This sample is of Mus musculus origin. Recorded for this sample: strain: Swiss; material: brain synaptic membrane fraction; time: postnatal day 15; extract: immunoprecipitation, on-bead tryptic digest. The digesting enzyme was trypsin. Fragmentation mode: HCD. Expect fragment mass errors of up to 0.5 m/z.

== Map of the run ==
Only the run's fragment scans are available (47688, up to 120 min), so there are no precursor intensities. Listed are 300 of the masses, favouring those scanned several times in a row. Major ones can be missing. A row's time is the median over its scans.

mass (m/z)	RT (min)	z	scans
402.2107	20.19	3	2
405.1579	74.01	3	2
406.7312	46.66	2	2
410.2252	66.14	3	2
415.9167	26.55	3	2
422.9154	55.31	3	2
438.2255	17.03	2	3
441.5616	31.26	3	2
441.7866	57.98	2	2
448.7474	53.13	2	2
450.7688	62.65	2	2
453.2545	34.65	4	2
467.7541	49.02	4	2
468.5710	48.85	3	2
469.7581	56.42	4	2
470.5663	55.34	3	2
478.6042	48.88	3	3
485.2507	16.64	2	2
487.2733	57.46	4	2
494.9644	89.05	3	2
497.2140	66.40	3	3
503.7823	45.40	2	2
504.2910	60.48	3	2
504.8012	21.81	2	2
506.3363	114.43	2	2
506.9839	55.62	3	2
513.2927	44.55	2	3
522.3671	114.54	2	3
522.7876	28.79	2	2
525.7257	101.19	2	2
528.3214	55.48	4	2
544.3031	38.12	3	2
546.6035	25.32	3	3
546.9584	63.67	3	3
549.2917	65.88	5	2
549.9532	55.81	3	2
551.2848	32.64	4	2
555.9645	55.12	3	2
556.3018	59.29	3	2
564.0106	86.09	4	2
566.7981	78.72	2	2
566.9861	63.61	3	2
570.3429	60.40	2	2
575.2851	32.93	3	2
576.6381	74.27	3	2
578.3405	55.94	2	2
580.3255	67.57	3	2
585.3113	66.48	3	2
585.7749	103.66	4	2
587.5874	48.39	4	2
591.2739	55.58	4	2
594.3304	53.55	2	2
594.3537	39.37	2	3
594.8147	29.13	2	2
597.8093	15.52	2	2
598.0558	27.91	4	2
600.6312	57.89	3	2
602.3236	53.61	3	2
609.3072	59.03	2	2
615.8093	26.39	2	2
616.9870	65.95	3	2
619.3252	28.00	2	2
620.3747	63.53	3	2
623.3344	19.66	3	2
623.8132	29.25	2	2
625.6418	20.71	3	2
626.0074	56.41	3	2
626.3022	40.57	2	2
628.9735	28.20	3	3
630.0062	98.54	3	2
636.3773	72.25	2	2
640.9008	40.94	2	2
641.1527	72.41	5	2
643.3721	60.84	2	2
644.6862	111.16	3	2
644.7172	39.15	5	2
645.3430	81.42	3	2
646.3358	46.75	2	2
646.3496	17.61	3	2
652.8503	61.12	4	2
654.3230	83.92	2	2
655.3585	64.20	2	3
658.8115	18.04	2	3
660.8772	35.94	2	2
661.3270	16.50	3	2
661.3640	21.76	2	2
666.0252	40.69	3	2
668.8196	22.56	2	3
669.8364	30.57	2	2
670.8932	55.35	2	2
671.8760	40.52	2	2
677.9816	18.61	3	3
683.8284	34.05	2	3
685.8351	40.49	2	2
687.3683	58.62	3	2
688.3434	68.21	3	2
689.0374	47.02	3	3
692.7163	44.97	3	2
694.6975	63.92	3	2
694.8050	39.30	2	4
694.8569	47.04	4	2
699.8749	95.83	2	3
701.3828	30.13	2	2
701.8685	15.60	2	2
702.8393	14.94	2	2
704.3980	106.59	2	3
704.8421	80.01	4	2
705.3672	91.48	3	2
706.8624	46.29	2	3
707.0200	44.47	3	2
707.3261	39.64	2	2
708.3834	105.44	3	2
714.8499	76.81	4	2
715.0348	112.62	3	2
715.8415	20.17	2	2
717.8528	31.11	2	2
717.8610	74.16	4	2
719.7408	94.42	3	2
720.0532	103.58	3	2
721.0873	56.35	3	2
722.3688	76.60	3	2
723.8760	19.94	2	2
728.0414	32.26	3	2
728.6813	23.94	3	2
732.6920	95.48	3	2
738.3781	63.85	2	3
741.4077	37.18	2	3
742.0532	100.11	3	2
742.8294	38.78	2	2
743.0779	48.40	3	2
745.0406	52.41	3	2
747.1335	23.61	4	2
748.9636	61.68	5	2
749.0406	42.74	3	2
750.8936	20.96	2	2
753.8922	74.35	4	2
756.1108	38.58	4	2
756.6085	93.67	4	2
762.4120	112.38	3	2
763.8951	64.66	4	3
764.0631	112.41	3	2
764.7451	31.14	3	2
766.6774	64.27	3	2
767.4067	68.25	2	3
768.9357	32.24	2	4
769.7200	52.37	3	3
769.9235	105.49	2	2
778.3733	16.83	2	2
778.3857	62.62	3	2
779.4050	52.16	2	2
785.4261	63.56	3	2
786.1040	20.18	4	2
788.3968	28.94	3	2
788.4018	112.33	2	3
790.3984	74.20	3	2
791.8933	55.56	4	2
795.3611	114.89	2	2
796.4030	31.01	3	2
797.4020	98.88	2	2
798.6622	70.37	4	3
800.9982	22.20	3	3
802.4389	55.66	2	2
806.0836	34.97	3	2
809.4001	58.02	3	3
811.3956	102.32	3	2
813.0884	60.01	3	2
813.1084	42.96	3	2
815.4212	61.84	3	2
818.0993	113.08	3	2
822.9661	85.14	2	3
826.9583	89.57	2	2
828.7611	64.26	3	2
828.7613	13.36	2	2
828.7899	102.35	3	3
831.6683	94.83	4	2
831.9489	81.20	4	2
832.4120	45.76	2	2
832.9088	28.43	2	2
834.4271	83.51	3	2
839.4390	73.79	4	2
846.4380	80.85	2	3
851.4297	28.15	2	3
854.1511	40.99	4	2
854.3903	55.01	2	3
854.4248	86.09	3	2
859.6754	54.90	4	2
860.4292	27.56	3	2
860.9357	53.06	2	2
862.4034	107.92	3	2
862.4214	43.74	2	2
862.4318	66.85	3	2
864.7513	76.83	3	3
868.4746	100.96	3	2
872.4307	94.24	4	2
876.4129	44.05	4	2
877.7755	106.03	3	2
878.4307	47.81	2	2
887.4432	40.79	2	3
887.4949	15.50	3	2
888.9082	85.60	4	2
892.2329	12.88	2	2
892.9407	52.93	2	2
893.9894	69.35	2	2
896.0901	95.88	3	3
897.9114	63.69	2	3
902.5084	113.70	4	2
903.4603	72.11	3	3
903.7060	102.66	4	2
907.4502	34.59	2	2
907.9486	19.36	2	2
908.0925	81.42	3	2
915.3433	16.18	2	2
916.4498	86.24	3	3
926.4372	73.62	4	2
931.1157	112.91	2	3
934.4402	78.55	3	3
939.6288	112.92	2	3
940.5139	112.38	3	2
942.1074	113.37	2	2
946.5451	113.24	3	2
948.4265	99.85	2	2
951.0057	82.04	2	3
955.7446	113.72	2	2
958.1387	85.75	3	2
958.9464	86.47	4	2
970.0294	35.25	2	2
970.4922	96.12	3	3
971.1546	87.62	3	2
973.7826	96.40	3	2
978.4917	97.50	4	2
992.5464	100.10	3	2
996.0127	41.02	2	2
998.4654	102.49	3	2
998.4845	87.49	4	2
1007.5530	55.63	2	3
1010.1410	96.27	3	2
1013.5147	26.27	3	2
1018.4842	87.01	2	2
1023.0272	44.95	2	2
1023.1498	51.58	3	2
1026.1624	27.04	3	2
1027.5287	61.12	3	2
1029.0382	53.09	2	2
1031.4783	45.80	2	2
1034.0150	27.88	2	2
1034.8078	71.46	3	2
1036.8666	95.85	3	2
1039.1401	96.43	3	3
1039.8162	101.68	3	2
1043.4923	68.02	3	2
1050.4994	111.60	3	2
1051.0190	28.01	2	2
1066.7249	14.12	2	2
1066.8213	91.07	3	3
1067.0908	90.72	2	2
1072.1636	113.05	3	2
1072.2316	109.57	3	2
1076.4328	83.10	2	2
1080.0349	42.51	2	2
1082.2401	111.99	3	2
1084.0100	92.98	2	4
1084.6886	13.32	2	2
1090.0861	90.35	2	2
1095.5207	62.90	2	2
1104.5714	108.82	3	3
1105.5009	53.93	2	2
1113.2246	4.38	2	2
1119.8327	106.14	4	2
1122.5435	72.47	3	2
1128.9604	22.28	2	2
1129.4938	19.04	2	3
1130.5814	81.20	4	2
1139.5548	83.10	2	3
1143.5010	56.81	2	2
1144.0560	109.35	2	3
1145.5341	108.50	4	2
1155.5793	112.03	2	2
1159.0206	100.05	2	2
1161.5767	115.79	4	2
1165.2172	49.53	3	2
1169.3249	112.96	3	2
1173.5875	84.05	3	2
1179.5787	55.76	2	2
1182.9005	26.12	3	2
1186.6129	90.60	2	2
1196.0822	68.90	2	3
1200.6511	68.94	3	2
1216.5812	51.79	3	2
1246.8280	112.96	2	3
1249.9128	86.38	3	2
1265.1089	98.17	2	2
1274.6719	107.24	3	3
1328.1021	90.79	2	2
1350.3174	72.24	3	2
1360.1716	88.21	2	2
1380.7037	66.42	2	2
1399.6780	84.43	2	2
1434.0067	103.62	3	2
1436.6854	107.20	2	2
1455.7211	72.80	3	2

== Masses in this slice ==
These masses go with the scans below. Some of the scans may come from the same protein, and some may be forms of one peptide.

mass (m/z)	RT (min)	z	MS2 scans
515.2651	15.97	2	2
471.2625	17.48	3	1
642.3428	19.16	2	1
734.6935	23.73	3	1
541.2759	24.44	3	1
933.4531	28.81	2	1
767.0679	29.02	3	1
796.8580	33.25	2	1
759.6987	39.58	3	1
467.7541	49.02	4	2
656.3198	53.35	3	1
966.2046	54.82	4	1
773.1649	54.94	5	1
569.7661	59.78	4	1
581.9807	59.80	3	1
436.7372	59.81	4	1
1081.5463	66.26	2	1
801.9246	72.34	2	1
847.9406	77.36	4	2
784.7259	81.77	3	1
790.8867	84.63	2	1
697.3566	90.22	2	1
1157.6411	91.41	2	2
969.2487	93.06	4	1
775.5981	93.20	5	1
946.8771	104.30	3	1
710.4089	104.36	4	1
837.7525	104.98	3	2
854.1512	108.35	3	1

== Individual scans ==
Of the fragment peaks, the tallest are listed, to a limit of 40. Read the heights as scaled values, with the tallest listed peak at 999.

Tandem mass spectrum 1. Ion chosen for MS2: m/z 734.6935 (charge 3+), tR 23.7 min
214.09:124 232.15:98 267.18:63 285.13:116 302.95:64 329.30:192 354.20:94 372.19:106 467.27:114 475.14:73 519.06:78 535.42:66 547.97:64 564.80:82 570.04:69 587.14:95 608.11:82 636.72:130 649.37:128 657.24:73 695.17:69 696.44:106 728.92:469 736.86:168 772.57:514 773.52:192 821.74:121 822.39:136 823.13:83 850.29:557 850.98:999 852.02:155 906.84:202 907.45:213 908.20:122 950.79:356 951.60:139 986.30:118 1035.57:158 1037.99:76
Leading candidate: SGSASLGVAANDHPSSLQNHPR (good)
Source protein: Isoform 3 of Teneurin-4 (Tenm4, Q3UHK6-3) (or a close relative)
What each peak is: 850.29 y(16)++; 772.57 y(14)++; 728.92 precursor-H2O+++; 950.79 y(18)++; 907.45 y(17)++; 736.86 y(13)++; 1035.57 y(9); 822.39 y(15)++; 214.09 b(3)-H2O; 986.30 y(19)++; 285.13 b(4)-H2O; 372.19 b(5)-H2O; 232.15 b(3); 587.14 y(10)++; 475.14 a(6); 302.95 b(4)

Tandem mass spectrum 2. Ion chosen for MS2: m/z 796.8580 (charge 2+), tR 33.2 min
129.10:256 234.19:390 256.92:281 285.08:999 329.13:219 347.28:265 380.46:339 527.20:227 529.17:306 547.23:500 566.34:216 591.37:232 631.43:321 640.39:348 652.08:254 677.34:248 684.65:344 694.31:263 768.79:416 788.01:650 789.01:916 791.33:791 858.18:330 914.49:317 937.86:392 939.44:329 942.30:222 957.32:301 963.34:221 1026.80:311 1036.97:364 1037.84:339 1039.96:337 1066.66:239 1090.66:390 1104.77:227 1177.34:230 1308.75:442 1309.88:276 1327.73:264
Leading candidate: HFLEDSSDDAELSK (good)
Source protein: Septin-4 (Septin4, P28661)
What each peak is: 285.08 b(2); 788.01 precursor-H2O++; 547.23 y(5); 1308.75 y(12); 234.19 y(2); 256.92 a(2); 1309.88 y(12) iso1; 347.28 y(3); 129.10 y(1)-H2O; 1066.66 y(10); 1177.34 y(11)-H2O; 527.20 b(4); 329.13 y(3)-H2O

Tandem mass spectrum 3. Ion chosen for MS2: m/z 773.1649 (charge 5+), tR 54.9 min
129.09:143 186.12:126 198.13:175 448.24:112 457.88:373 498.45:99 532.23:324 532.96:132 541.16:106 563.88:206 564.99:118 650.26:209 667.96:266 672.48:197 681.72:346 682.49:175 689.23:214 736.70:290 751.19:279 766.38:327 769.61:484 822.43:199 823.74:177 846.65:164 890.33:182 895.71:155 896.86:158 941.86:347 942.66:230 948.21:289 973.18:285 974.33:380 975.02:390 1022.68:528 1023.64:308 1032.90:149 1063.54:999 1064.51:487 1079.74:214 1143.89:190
Leading candidate: MPMHSHVQAPDAREEDIVLEGQQSLPSQTSDWSR (good)
Source protein: Protein FAM171B (Fam171b, Q14CH0)
What each peak is: 1063.54 y(9); 1022.68 b(18)++; 1064.51 y(9) iso1; 769.61 precursor-H2O^5; 532.23 y(9)++; 948.21 b(8) or y(8)-H2O; 973.18 b(17)++; 751.19 y(6); 650.26 y(5); 1143.89 b(20)++; 448.24 y(3)

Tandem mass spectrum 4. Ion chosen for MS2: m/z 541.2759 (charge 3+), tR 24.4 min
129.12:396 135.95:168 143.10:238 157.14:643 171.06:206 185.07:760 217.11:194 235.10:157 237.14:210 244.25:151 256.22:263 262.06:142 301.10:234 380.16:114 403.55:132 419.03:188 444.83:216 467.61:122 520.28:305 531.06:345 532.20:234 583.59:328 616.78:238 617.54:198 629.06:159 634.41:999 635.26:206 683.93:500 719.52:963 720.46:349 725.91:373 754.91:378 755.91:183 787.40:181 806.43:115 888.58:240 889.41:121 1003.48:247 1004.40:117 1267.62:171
Leading candidate: LAAVTYN(+0.98)GVDNNKNK (good) / LAAVTYNGVDNNKN(+0.98)K (speculative)
Source protein: Septin-7 (Septin7, O55131)
What each peak is (top candidate): 634.41 y(11)++; 719.52 y(13)++; 185.07 b(2); 157.14 a(2); 683.93 y(12)++; 129.12 y(1)-H2O; 754.91 y(14)++; 583.59 y(10)++; 256.22 b(3); 1003.48 y(9); 888.58 y(8); 444.83 y(8)++; 1267.62 y(11); 135.95 immonium Y; 244.25 y(2)-NH3; 889.41 y(8) iso1; 1004.40 y(9) iso1

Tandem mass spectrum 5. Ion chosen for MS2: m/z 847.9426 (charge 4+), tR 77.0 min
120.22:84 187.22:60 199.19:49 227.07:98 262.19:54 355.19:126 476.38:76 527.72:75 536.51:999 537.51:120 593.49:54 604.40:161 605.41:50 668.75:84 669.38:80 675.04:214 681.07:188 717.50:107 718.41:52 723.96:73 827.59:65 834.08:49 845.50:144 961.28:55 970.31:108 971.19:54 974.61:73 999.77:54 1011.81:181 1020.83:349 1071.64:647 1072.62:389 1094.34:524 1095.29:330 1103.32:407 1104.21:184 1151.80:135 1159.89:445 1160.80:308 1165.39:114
Leading candidate: QALEQISDFRNTHITTTTFIPEQIQTLSR (good)
Source protein: Glutamate receptor ionotropic, delta-2 (Grid2, Q61625)
What each peak is: 536.51 y(9)++; 1071.64 y(9); 1094.34 b(19)-H2O++; 1159.89 b(20)++; 1103.32 b(19)++; 1072.62 y(9) iso1; 681.07 b(18)-H2O+++ or b(18)-NH3+++; 604.40 y(5); 845.50 y(7); 970.31 b(17)-H2O++; 717.50 y(6); 120.22 immonium F; 476.38 y(4); 974.61 y(8); 262.19 y(2); 718.41 y(6) iso1; 605.41 y(5) iso1

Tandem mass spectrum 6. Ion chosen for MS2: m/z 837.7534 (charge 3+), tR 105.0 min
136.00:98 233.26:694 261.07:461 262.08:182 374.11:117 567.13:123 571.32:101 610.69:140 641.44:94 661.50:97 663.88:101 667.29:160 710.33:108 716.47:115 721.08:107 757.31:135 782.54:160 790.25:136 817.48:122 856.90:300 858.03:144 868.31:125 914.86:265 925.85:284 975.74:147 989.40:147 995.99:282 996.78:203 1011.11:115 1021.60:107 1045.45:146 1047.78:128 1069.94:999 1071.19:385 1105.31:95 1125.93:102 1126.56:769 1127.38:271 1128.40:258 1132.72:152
Leading candidate: FIIFYDSEYDIRGIQEFLDK (good)
Source protein: Glutamate receptor ionotropic, delta-2 (Grid2, Q61625)
What each peak is: 1069.94 y(17)++; 233.26 a(2); 261.07 b(2); 856.90 y(14)++; 914.86 y(15)++; 667.29 y(11)++; 868.31 b(7)-H2O; 374.11 b(3); 1125.93 b(18)++ or y(18)++; 136.00 immonium Y

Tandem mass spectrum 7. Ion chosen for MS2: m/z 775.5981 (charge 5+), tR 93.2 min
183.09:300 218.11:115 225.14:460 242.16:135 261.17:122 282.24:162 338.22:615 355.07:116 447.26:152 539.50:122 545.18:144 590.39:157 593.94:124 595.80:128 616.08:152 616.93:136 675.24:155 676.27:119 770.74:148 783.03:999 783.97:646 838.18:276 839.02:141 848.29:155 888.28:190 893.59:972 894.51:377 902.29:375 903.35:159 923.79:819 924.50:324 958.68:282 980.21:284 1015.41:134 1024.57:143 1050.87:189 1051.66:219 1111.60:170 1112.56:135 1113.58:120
Leading candidate: SHIPEQLMHIYSQPIAILQTSDLFSMPEQLHAAK (good)
Source protein: Protein FAM171B (Fam171b, Q14CH0)
What each peak is: 783.03 b(13)++; 893.59 y(8); 923.79 b(16)++; 338.22 b(3); 225.14 b(2); 894.51 y(8) iso1; 902.29 y(16)++; 980.21 b(17)++; 958.68 y(17)++; 838.18 y(15)++; 888.28 b(15)++; 1050.87 y(19)++; 1111.60 y(10); 675.24 b(11)++ or b(6)-NH3; 447.26 y(8)++; 1024.57 y(9); 1112.56 y(10) iso1; 1015.41 y(18)++; 593.94 b(10)++; 539.50 y(5); 218.11 y(2)

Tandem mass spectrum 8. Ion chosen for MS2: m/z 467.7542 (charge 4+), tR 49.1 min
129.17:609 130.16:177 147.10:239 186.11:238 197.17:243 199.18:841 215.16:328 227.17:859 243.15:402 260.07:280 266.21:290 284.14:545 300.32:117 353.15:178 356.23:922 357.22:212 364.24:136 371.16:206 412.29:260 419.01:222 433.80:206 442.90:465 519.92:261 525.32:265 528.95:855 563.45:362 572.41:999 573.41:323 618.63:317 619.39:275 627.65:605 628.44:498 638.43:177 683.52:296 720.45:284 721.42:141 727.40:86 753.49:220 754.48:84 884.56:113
Leading candidate: ILELQQSGDMDILKHK (firm)
Source protein: Glutamate receptor ionotropic, delta-2 (Grid2, Q61625)
What each peak is: 572.41 y(10)++; 356.23 b(3); 227.17 b(2); 528.95 y(9)++; 199.18 a(2); 129.17 y(1)-H2O; 284.14 y(2); 442.90 y(7)++; 266.21 y(2)-H2O; 525.32 y(4); 519.92 y(9)-H2O++; 412.29 y(3); 147.10 y(1); 753.49 y(6); 357.22 b(3) iso1; 353.15 y(9)+++; 638.43 y(5); 884.56 y(7); 754.48 y(6) iso1

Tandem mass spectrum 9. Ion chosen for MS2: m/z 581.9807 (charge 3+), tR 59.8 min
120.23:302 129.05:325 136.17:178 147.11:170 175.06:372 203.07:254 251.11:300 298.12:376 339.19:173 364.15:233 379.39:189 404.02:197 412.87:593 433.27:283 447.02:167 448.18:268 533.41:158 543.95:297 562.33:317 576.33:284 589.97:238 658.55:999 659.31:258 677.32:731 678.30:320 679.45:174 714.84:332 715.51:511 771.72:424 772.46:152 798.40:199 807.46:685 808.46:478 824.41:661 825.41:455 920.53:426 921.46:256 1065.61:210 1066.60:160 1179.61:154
Leading candidate: DSIIHIGAIFDESAKK (firm)
Source protein: Glutamate receptor ionotropic, delta-2 (Grid2, Q61625)
What each peak is: 658.55 y(12)++; 677.32 y(6); 807.46 b(8); 824.41 y(7); 412.87 y(7)++; 825.41 y(7) iso1; 920.53 b(9); 771.72 y(14)++; 298.12 b(3)-H2O; 175.06 a(2); 714.84 y(13)++; 129.05 y(1)-H2O; 678.30 y(6) iso1; 562.33 y(5); 120.23 immonium F; 543.95 y(15)+++; 576.33 precursor-H2O+++; 433.27 y(4); 921.46 b(9) iso1; 203.07 b(2); 589.97 y(11)++; 1065.61 y(10); 339.19 y(6)++; 147.11 y(1); 1066.60 y(10) iso1; 533.41 y(10)++

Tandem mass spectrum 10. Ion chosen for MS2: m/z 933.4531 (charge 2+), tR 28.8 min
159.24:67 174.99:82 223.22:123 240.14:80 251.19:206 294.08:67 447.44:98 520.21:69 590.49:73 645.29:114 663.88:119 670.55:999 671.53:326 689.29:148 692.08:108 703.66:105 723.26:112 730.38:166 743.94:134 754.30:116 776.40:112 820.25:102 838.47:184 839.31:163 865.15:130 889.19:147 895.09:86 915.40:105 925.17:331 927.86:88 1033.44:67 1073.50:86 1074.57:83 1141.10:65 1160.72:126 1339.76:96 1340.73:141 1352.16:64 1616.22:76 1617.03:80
Leading candidate: HINNNLSPSLGDAQEEK (good)
Source protein: Protein FAM171B (Fam171b, Q14CH0)
What each peak is: 251.19 b(2); 689.29 b(6)-NH3; 889.19 y(8); 865.15 y(16)++; 1160.72 y(11); 223.22 a(2); 776.40 y(7) or b(7)-NH3; 1073.50 y(10)

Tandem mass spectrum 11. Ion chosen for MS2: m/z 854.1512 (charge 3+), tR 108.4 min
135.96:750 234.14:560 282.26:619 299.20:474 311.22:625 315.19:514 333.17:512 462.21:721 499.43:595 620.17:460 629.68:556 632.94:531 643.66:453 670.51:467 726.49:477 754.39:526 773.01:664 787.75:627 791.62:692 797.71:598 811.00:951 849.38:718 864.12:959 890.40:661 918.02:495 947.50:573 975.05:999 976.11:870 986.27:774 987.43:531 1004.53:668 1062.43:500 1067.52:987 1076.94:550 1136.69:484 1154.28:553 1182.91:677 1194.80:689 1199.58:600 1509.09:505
Leading candidate: LGQEAIGLSALTGENLEQLLLHLK (good)
Source protein: Mitochondrial ribosome-associated GTPase 2 (Mtg2, A2AFK4)
What each peak is: 975.05 y(18)++; 1067.52 y(20)++; 864.12 y(7); 811.00 y(14)++; 890.40 y(16)++; 1154.28 b(12); 754.39 y(13)++; 670.51 b(14)++

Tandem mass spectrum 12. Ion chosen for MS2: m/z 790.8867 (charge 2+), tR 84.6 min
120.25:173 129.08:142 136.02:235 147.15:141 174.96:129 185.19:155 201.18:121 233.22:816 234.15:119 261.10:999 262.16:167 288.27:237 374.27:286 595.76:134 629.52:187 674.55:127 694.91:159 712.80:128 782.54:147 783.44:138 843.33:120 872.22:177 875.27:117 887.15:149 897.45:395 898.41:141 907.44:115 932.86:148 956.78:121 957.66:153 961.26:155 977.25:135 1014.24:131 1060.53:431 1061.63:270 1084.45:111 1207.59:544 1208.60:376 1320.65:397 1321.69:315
Leading candidate: FIIFYDSEYDIR (firm)
Source protein: Glutamate receptor ionotropic, delta-2 (Grid2, Q61625)
What each peak is: 261.10 b(2); 233.22 a(2); 1207.59 y(9); 1060.53 y(8); 1320.65 y(10); 897.45 y(7); 1208.60 y(9) iso1; 1321.69 y(10) iso1; 374.27 b(3); 1061.63 y(8) iso1; 288.27 y(2); 136.02 immonium Y; 898.41 y(7) iso1

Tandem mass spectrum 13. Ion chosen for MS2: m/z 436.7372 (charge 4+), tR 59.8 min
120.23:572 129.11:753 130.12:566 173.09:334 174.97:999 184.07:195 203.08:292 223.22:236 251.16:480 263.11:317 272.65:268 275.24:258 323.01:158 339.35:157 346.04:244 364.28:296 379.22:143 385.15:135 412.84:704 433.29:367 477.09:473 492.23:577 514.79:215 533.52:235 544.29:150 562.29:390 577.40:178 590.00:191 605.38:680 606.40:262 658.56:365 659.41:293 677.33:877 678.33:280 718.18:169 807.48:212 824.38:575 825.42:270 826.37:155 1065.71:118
Same neutral mass as scan 9, in a different charge state and at about the same time. Recurring here: scan 9's y(4), y(5), y(6), y(6)++, y(7), y(7)++, y(11)++ and y(12)++.
Leading candidate: DSIIHIGAIFDESAKK (firm)
Source protein: Glutamate receptor ionotropic, delta-2 (Grid2, Q61625)
What each peak is: 174.97 a(2); 677.33 y(6); 129.11 y(1)-H2O; 412.84 y(7)++; 824.38 y(7); 120.23 immonium F; 477.09 y(13)+++; 562.29 y(5); 433.29 y(4); 658.56 y(12)++; 203.08 b(2); 678.33 y(6) iso1; 825.42 y(7) iso1; 275.24 y(2); 533.52 y(10)++ or b(15)+++; 514.79 y(14)+++; 807.48 b(8); 590.00 y(11)++; 339.35 y(6)++; 544.29 y(5)-H2O

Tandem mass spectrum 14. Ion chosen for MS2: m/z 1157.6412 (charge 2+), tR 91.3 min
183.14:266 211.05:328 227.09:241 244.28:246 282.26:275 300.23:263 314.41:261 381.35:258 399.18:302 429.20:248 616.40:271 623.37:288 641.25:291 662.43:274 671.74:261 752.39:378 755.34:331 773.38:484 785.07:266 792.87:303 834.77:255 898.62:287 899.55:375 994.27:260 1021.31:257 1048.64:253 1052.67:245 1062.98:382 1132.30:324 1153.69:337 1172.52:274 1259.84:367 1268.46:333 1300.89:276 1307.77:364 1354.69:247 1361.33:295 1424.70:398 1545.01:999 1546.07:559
Leading candidate: VVTVLEEPFVMVSENVLGKPK (good)
Source protein: Glutamate receptor ionotropic, delta-2 (Grid2, Q61625)
What each peak is: 1545.01 y(14); 1546.07 y(14) iso1; 773.38 y(14)++; 752.39 b(7)-H2O; 755.34 y(7); 399.18 b(4); 641.25 b(6) or y(6); 623.37 b(6)-H2O or y(6)-H2O; 1300.89 y(12); 282.26 b(3)-H2O; 300.23 b(3); 381.35 b(4)-H2O; 429.20 y(4); 244.28 y(2); 227.09 y(2)-NH3

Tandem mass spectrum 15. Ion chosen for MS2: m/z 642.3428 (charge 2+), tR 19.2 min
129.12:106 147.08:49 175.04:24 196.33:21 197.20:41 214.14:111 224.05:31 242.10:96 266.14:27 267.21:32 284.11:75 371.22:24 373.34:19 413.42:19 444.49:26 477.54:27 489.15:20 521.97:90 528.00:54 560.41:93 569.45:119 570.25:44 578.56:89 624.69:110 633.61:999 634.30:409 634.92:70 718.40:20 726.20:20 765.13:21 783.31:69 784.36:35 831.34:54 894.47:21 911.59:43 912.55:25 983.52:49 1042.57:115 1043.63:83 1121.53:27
Leading candidate: QIMKEIQEHK (firm)
Source protein: Septin-7 (Septin7, O55131)
What each peak is: 633.61 precursor-H2O++; 634.30 precursor-NH3++; 569.45 b(9)++ or y(9)-H2O++; 1042.57 y(8); 214.14 a(2); 129.12 y(1)-H2O; 242.10 b(2); 560.41 b(9)-H2O++; 521.97 y(8)++; 578.56 y(9)++; 1043.63 y(8) iso1; 284.11 y(2); 783.31 y(6); 147.08 y(1); 983.52 b(8)-NH3; 911.59 y(7); 784.36 y(6) iso1; 267.21 y(2)-NH3; 224.05 b(2)-H2O; 266.14 y(2)-H2O; 912.55 y(7) iso1; 894.47 y(7)-NH3

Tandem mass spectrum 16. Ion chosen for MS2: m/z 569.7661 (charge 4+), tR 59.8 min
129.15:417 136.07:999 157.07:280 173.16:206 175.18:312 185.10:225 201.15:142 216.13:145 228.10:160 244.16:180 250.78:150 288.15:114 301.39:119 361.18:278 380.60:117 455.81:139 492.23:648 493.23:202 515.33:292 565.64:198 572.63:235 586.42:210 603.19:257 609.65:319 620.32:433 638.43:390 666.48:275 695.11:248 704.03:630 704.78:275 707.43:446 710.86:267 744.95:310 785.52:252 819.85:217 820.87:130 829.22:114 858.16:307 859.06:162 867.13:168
Leading candidate: MKGLNPFERDSMYSQMWR (firm)
Source protein: Glutamate receptor ionotropic, delta-2 (Grid2, Q61625)
What each peak is: 136.07 immonium Y; 492.23 y(3); 704.03 b(12)++; 707.43 y(5); 620.32 y(4); 638.43 b(11)++; 175.18 y(1); 744.95 y(11)++; 157.07 y(1)-H2O; 361.18 y(2); 785.52 b(13)++; 819.85 b(14)-H2O++; 493.23 y(3) iso1; 565.64 precursor-H2O++++; 867.13 y(13)++; 829.22 b(14)++

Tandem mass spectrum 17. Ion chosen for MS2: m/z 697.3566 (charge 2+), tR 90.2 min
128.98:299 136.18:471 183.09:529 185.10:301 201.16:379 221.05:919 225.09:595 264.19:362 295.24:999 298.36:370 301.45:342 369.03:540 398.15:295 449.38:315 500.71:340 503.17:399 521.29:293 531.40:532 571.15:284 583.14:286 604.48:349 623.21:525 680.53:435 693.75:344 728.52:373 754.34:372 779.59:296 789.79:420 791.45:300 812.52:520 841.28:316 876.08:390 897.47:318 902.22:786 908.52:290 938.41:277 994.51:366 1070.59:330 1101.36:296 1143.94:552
Leading candidate: no peptide assigned

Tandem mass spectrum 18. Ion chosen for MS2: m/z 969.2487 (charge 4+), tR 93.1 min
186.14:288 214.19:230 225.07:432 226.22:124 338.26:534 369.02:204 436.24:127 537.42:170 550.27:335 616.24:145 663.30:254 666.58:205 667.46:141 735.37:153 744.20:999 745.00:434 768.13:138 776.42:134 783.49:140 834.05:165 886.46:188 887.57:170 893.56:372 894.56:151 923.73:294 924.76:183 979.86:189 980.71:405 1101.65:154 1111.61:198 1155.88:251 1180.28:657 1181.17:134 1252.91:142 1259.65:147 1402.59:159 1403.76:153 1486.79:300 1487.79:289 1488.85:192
Same neutral mass as scan 7, at another charge and at about the same time. Recurring here: that scan's b(2), b(3), b(16)++, y(8) and y(10).
Leading candidate: SHIPEQLMHIYSQPIAILQTSDLFSMPEQLHAAK (good)
Source protein: Protein FAM171B (Fam171b, Q14CH0)
What each peak is: 744.20 y(13)++; 338.26 b(3); 225.07 b(2); 893.56 y(8); 1486.79 y(13); 923.73 b(16)++; 1487.79 y(13) iso1; 1155.88 y(21)++; 1111.61 y(10); 537.42 b(9)++; 894.56 y(8) iso1; 667.46 y(6); 768.13 b(20)+++

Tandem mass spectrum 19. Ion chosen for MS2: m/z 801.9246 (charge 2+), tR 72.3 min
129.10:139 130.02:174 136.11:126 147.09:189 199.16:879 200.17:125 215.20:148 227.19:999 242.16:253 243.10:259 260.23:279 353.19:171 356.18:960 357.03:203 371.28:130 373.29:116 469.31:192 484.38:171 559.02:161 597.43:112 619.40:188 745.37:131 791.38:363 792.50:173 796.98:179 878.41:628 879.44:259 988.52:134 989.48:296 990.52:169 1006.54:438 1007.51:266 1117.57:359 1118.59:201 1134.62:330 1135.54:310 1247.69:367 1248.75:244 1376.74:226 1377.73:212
Compared with scan 8, the neutral mass is about 265.15 Da lighter. Recurring here: scan 8's b(2), b(3) and y(1). Moved by the same mass: scan 8's y(4) to 260.23 (y(2) here), y(5) to 373.29 (y(3) here), y(7) to 619.40 (y(5) here).
Leading candidate: ILELQQSGDMDILK (firm)
Source protein: Glutamate receptor ionotropic, delta-2 (Grid2, Q61625)
What each peak is: 227.19 b(2); 356.18 b(3); 199.16 a(2); 878.41 y(8); 1006.54 y(9); 1247.69 y(11); 791.38 y(7); 1117.57 y(10)-NH3; 1134.62 y(10); 989.48 y(9)-NH3; 260.23 y(2); 1007.51 y(9) iso1; 879.44 y(8) iso1; 243.10 y(2)-NH3; 242.16 y(2)-H2O; 1248.75 y(11) iso1; 1376.74 y(12); 1377.73 y(12) iso1; 357.03 b(3) iso1; 1118.59 y(10)-NH3 iso1; 469.31 b(4); 147.09 y(1); 619.40 y(5); 130.02 y(1)-NH3; 792.50 y(7) iso1; 990.52 y(9)-NH3 iso1; 559.02 y(10)-H2O++; 129.10 y(1)-H2O; 988.52 y(9)-H2O; 745.37 y(13)++; 373.29 y(3); 597.43 b(5)

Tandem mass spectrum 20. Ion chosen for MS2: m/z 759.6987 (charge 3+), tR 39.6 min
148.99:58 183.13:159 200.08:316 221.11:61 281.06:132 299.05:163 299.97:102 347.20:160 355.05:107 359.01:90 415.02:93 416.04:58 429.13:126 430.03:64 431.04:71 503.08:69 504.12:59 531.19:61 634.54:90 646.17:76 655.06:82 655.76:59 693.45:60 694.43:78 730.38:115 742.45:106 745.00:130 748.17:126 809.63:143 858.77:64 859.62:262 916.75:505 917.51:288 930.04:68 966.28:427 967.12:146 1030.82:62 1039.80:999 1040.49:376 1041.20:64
Leading candidate: AQFVDVEEREPEAMDVKER (good)
Source protein: Isoform 3 of Teneurin-4 (Tenm4, Q3UHK6-3) (or a close relative)
What each peak is: 1039.80 y(17)++; 916.75 y(15)++; 966.28 y(16)++; 200.08 b(2); 347.20 b(3); 183.13 b(2)-NH3; 809.63 y(13)++; 745.00 y(12)++; 429.13 b(4)-NH3; 359.01 y(9)+++; 646.17 y(5); 858.77 y(14)++; 531.19 y(4); 693.45 y(17)+++

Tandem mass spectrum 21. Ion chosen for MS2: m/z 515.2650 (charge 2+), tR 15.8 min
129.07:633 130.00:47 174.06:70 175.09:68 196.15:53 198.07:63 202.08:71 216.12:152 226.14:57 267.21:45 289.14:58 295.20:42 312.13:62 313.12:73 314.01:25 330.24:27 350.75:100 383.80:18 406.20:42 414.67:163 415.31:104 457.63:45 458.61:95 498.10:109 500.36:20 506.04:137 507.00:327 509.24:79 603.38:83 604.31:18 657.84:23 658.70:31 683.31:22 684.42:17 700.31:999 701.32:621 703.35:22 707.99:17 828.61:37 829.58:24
Leading candidate: NSKPWQGGR (firm)
Source protein: Glutamate receptor ionotropic, delta-2 (Grid2, Q61625)
What each peak is: 700.31 y(6); 414.67 y(7)++; 506.04 precursor-H2O++; 350.75 y(6)++; 458.61 y(8)++; 603.38 y(5); 313.12 b(3)-NH3; 202.08 b(2); 174.06 a(2); 175.09 y(1); 312.13 b(3)-H2O; 289.14 y(3); 330.24 b(3); 683.31 y(6)-NH3; 604.31 y(5) iso1

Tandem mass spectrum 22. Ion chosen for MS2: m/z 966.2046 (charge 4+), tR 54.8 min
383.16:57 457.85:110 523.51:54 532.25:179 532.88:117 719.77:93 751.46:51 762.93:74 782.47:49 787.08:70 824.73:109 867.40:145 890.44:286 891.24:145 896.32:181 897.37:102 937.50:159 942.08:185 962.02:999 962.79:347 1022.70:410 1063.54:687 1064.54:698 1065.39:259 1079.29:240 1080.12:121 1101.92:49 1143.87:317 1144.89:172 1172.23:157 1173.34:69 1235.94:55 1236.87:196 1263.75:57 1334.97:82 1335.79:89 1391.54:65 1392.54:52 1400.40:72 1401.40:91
The same neutral mass as scan 3, at another charge and at about the same time. Recurring here: that scan's b(18)++, b(20)++, y(6), y(9) and y(9)++.
Leading candidate: MPMHSHVQAPDAREEDIVLEGQQSLPSQTSDWSR (good)
Source protein: Protein FAM171B (Fam171b, Q14CH0)
What each peak is: 962.02 precursor-H2O++++; 1064.54 y(19)-H2O++; 1063.54 y(9); 1022.70 b(18)++; 1143.87 b(20)++; 1079.29 b(19)++; 896.32 b(24)+++; 532.25 y(9)++; 1172.23 b(21)++; 867.40 b(23)+++; 824.73 b(22)+++; 719.77 b(19)+++; 1334.97 b(24)-H2O++ or b(24)-NH3++; 762.93 b(20)+++; 1400.40 b(25)++; 1263.75 y(11); 1235.94 b(22)++; 751.46 y(6)

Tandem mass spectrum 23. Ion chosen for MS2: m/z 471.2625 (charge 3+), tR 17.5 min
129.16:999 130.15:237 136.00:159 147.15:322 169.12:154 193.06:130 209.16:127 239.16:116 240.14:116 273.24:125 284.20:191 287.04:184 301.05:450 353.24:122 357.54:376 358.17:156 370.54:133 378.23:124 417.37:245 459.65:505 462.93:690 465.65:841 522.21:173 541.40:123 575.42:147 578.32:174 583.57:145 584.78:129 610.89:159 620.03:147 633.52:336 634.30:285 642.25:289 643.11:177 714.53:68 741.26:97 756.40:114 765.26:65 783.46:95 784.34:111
Relative to scan 15, the neutral mass is about 128.09 Da heavier. The peaks in common include that scan's y(1), y(2), y(6), y(8)++ and y(9)++.
Leading candidate: KQIMKEIQEHK (firm)
Source protein: Septin-7 (Septin7, O55131)
What each peak is: 129.16 y(1)-H2O or b(2)++; 465.65 precursor-H2O+++; 633.52 b(10)++; 147.15 y(1); 642.25 y(10)++; 284.20 y(2); 578.32 y(9)++; 522.21 y(8)++; 541.40 y(4); 353.24 b(3)-NH3; 240.14 b(2)-NH3; 239.16 b(2)-H2O; 783.46 y(6); 765.26 y(6)-H2O

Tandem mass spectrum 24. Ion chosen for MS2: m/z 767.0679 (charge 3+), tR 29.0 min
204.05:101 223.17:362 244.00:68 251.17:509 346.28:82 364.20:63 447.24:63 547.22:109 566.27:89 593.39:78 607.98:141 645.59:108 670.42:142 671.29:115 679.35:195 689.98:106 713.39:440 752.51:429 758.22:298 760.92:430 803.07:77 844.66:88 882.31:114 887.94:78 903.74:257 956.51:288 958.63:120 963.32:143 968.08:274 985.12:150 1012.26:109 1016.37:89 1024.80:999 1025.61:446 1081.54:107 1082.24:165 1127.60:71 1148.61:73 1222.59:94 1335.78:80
Leading candidate: HILEGGSGVIIEHPGEESPGRK as its M+1 isotope (good)
Source protein: Protein FAM171B (Fam171b, Q14CH0)
What each peak is: 1024.80 y(20)++; 251.17 b(2); 760.92 precursor-H2O+++; 223.17 a(2); 956.51 y(9); 968.08 y(19)++; 903.74 y(18)++; 963.32 b(10); 547.22 y(10)++; 1081.54 y(21)++; 1222.59 y(11); 346.28 b(3)-H2O; 1335.78 y(12); 803.07 y(15)++; 364.20 b(3)

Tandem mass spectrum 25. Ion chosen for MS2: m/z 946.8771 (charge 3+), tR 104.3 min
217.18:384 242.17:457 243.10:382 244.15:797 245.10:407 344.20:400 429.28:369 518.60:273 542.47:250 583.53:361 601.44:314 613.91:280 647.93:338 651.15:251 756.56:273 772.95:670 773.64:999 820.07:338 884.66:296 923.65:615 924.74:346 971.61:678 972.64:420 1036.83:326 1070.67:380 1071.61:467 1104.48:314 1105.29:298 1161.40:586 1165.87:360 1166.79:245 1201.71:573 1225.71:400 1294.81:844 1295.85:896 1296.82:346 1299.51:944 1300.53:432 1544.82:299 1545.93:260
Relative to scan 14, this peptide measures about 524.34 Da heavier. Shared peaks include scan 14's y(2), y(4), y(14) and y(14)++. Moved by the same mass: that scan's b(4) to 923.65 (b(9) here).
Leading candidate: GVVLRVVTVLEEPFVMVSENVLGKPK (good)
Source protein: Glutamate receptor ionotropic, delta-2 (Grid2, Q61625)
What each peak is: 1294.81 b(12); 244.15 y(2); 971.61 y(9); 772.95 y(14)++; 923.65 b(9); 1201.71 y(11); 972.64 y(9) iso1; 1070.67 y(10); 429.28 y(4); 583.53 b(11)++; 1165.87 b(11); 924.74 b(9) iso1; 647.93 b(12)++; 1036.83 b(10); 1544.82 y(14); 884.66 y(8); 518.60 b(10)++; 1545.93 y(14) iso1; 651.15 y(12)++; 542.47 y(5); 1166.79 b(11) iso1

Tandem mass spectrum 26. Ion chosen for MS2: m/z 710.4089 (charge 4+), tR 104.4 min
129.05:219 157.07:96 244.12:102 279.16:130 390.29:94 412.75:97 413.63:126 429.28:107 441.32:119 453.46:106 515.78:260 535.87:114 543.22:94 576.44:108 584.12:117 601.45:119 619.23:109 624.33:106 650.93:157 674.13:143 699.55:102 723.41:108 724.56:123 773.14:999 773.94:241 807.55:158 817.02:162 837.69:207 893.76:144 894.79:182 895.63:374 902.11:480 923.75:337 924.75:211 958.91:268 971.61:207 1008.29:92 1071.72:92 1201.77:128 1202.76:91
The same neutral mass as scan 25, at another charge and at about the same time. Shared peaks include scan 25's b(9), y(2), y(4), y(9), y(11), y(12)++ and y(14)++.
Leading candidate: GVVLRVVTVLEEPFVMVSENVLGKPK (firm)
Source protein: Glutamate receptor ionotropic, delta-2 (Grid2, Q61625)
What each peak is: 773.14 y(14)++; 902.11 y(16)++; 923.75 b(9); 958.91 y(17)++; 515.78 y(14)+++; 924.75 b(9) iso1; 837.69 y(15)++; 971.61 y(9); 807.55 b(8)-NH3; 650.93 y(12)++; 1201.77 y(11); 724.56 y(13)++; 601.45 y(11)++; 535.87 y(10)++; 723.41 b(7); 429.28 y(4); 244.12 y(2); 412.75 b(8)++; 157.07 b(2); 1008.29 y(18)++; 1202.76 y(11) iso1

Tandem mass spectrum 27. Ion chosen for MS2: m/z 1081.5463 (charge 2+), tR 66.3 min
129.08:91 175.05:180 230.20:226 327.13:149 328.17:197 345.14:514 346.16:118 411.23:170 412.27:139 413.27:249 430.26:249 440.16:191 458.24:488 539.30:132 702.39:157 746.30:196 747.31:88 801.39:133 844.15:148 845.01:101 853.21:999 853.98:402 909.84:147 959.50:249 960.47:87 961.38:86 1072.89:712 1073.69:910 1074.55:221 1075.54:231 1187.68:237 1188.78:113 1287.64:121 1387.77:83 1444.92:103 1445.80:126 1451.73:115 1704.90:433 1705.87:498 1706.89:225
Leading candidate: QTDIPYGTVLDSAVYQHVR (firm)
Source protein: Glutamate receptor ionotropic, delta-2 (Grid2, Q61625)
What each peak is: 853.21 y(15)++; 1072.89 precursor-H2O++; 345.14 b(3); 1705.87 y(15) iso1; 458.24 b(4); 1704.90 y(15); 959.50 y(8); 430.26 a(4); 1187.68 y(10); 230.20 b(2); 1074.55 y(9); 328.17 b(3)-NH3; 440.16 b(4)-H2O; 175.05 y(1); 411.23 y(3); 702.39 y(5); 327.13 b(3)-H2O; 844.15 y(15)-H2O++; 909.84 y(16)++; 801.39 y(6); 539.30 y(4); 1188.78 y(10) iso1; 1444.92 y(13); 960.47 y(8) iso1; 1387.77 y(12)

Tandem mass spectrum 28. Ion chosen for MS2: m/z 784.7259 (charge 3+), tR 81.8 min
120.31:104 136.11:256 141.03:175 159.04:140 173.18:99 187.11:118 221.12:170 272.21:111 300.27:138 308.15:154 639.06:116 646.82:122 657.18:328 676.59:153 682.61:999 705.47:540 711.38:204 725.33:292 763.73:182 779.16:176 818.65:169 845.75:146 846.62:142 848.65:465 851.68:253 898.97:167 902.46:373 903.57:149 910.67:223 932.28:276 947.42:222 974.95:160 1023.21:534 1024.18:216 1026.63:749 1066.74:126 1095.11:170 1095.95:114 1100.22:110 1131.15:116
Leading candidate: YGSPQEDGTWNGLVGELVFKR (good)
Source protein: Glutamate receptor ionotropic, delta-2 (Grid2, Q61625)
What each peak is: 682.61 y(18)+++; 1023.21 y(18)++; 848.65 y(7); 902.46 b(17)++; 136.11 immonium Y; 910.67 y(16)++; 947.42 y(8); 1095.11 y(20)++; 221.12 b(2); 974.95 y(17)++; 308.15 b(3); 845.75 b(16)++ or y(15)++; 159.04 immonium W; 1066.74 y(19)++; 646.82 b(12)++; 120.31 immonium F

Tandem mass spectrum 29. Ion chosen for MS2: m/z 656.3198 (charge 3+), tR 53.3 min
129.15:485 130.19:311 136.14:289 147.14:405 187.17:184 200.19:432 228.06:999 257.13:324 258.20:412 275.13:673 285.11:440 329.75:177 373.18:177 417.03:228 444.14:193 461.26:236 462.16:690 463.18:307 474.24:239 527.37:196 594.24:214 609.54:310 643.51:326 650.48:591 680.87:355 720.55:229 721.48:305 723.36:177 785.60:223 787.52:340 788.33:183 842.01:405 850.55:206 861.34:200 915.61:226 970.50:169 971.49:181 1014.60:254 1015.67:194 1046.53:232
Against scan 2, this peptide measures about 374.24 Da heavier. The peaks in common include scan 2's b(2) and b(4). Moved by the same mass: that scan's y(3) to 721.48 (y(6) here).
Leading candidate: HFLEDSSDDAELSKFVK (firm)
Source protein: Septin-4 (Septin4, P28661)
What each peak is: 228.06 y(2)-H2O; 650.48 precursor-H2O+++; 129.15 y(1)-H2O; 285.11 b(2); 147.14 y(1); 842.01 y(15)++; 257.13 a(2); 721.48 y(6); 461.26 y(8)++; 1046.53 b(9); 915.61 y(16)++; 785.60 y(14)++; 850.55 y(7); 861.34 b(15)++; 527.37 b(4)

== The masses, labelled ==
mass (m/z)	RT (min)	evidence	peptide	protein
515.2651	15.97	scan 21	NSKPWQGGR	Grid2
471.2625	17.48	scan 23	KQIMKEIQEHK	Septin7
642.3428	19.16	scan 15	QIMKEIQEHK	Septin7
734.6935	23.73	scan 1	SGSASLGVAANDHPSSLQNHPR	Tenm4 (or a close relative)
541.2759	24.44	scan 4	LAAVTYN(+0.98)GVDNNKNK (site uncertain)	Septin7
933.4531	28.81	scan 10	HINNNLSPSLGDAQEEK	Fam171b
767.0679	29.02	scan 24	HILEGGSGVIIEHPGEESPGRK as its M+1 isotope	Fam171b
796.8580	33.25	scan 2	HFLEDSSDDAELSK	Septin4
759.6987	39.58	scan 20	AQFVDVEEREPEAMDVKER	Tenm4 (or a close relative)
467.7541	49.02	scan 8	ILELQQSGDMDILKHK	Grid2
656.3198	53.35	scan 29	HFLEDSSDDAELSKFVK	Septin4
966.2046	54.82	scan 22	MPMHSHVQAPDAREEDIVLEGQQSLPSQTSDWSR	Fam171b
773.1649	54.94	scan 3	MPMHSHVQAPDAREEDIVLEGQQSLPSQTSDWSR	Fam171b
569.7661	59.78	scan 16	MKGLNPFERDSMYSQMWR	Grid2
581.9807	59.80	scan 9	DSIIHIGAIFDESAKK	Grid2
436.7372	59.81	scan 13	DSIIHIGAIFDESAKK	Grid2
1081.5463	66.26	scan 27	QTDIPYGTVLDSAVYQHVR	Grid2
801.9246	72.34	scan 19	ILELQQSGDMDILK	Grid2
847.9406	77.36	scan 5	QALEQISDFRNTHITTTTFIPEQIQTLSR	Grid2
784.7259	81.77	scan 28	YGSPQEDGTWNGLVGELVFKR	Grid2
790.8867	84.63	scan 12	FIIFYDSEYDIR	Grid2
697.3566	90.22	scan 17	unassigned	-
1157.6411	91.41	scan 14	VVTVLEEPFVMVSENVLGKPK	Grid2
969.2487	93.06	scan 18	SHIPEQLMHIYSQPIAILQTSDLFSMPEQLHAAK	Fam171b
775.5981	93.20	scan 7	SHIPEQLMHIYSQPIAILQTSDLFSMPEQLHAAK	Fam171b
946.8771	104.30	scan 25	GVVLRVVTVLEEPFVMVSENVLGKPK	Grid2
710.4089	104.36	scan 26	GVVLRVVTVLEEPFVMVSENVLGKPK	Grid2
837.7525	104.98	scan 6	FIIFYDSEYDIRGIQEFLDK	Grid2
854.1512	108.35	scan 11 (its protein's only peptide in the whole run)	LGQEAIGLSALTGENLEQLLLHLK	Mtg2 (rests on one peptide)

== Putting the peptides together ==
- Scans 1 and 20: 2 peptides of Isoform 3 of Teneurin-4 (Tenm4, Q3UHK6-3). These scans cover residues 13-31 and 249-270 of its 2833 residues. Each could also come from a close relative.
- Scans 2 and 29: 2 peptides of Septin-4 (Septin4, P28661). These scans cover residues 23-39 of its 478 residues.
- Scans 3, 7, 10, 18, 22 and 24: 4 peptides of Protein FAM171B (Fam171b, Q14CH0). These scans cover residues 495-511, 524-557, 588-621 and 760-781 of its 825 residues.
- Scans 4, 15 and 23: 3 peptides of Septin-7 (Septin7, O55131). These scans cover residues 208-218 and 313-327 of its 436 residues.
- Scans 5, 6, 8, 9, 12, 13, 14, 16, 19, 21, 25, 26, 27 and 28: 12 peptides of Glutamate receptor ionotropic, delta-2 (Grid2, Q61625). These scans cover residues 24-39, 168-187, 359-367, 440-465, 496-516, 674-710, 788-803 and 914-942 of its 1007 residues.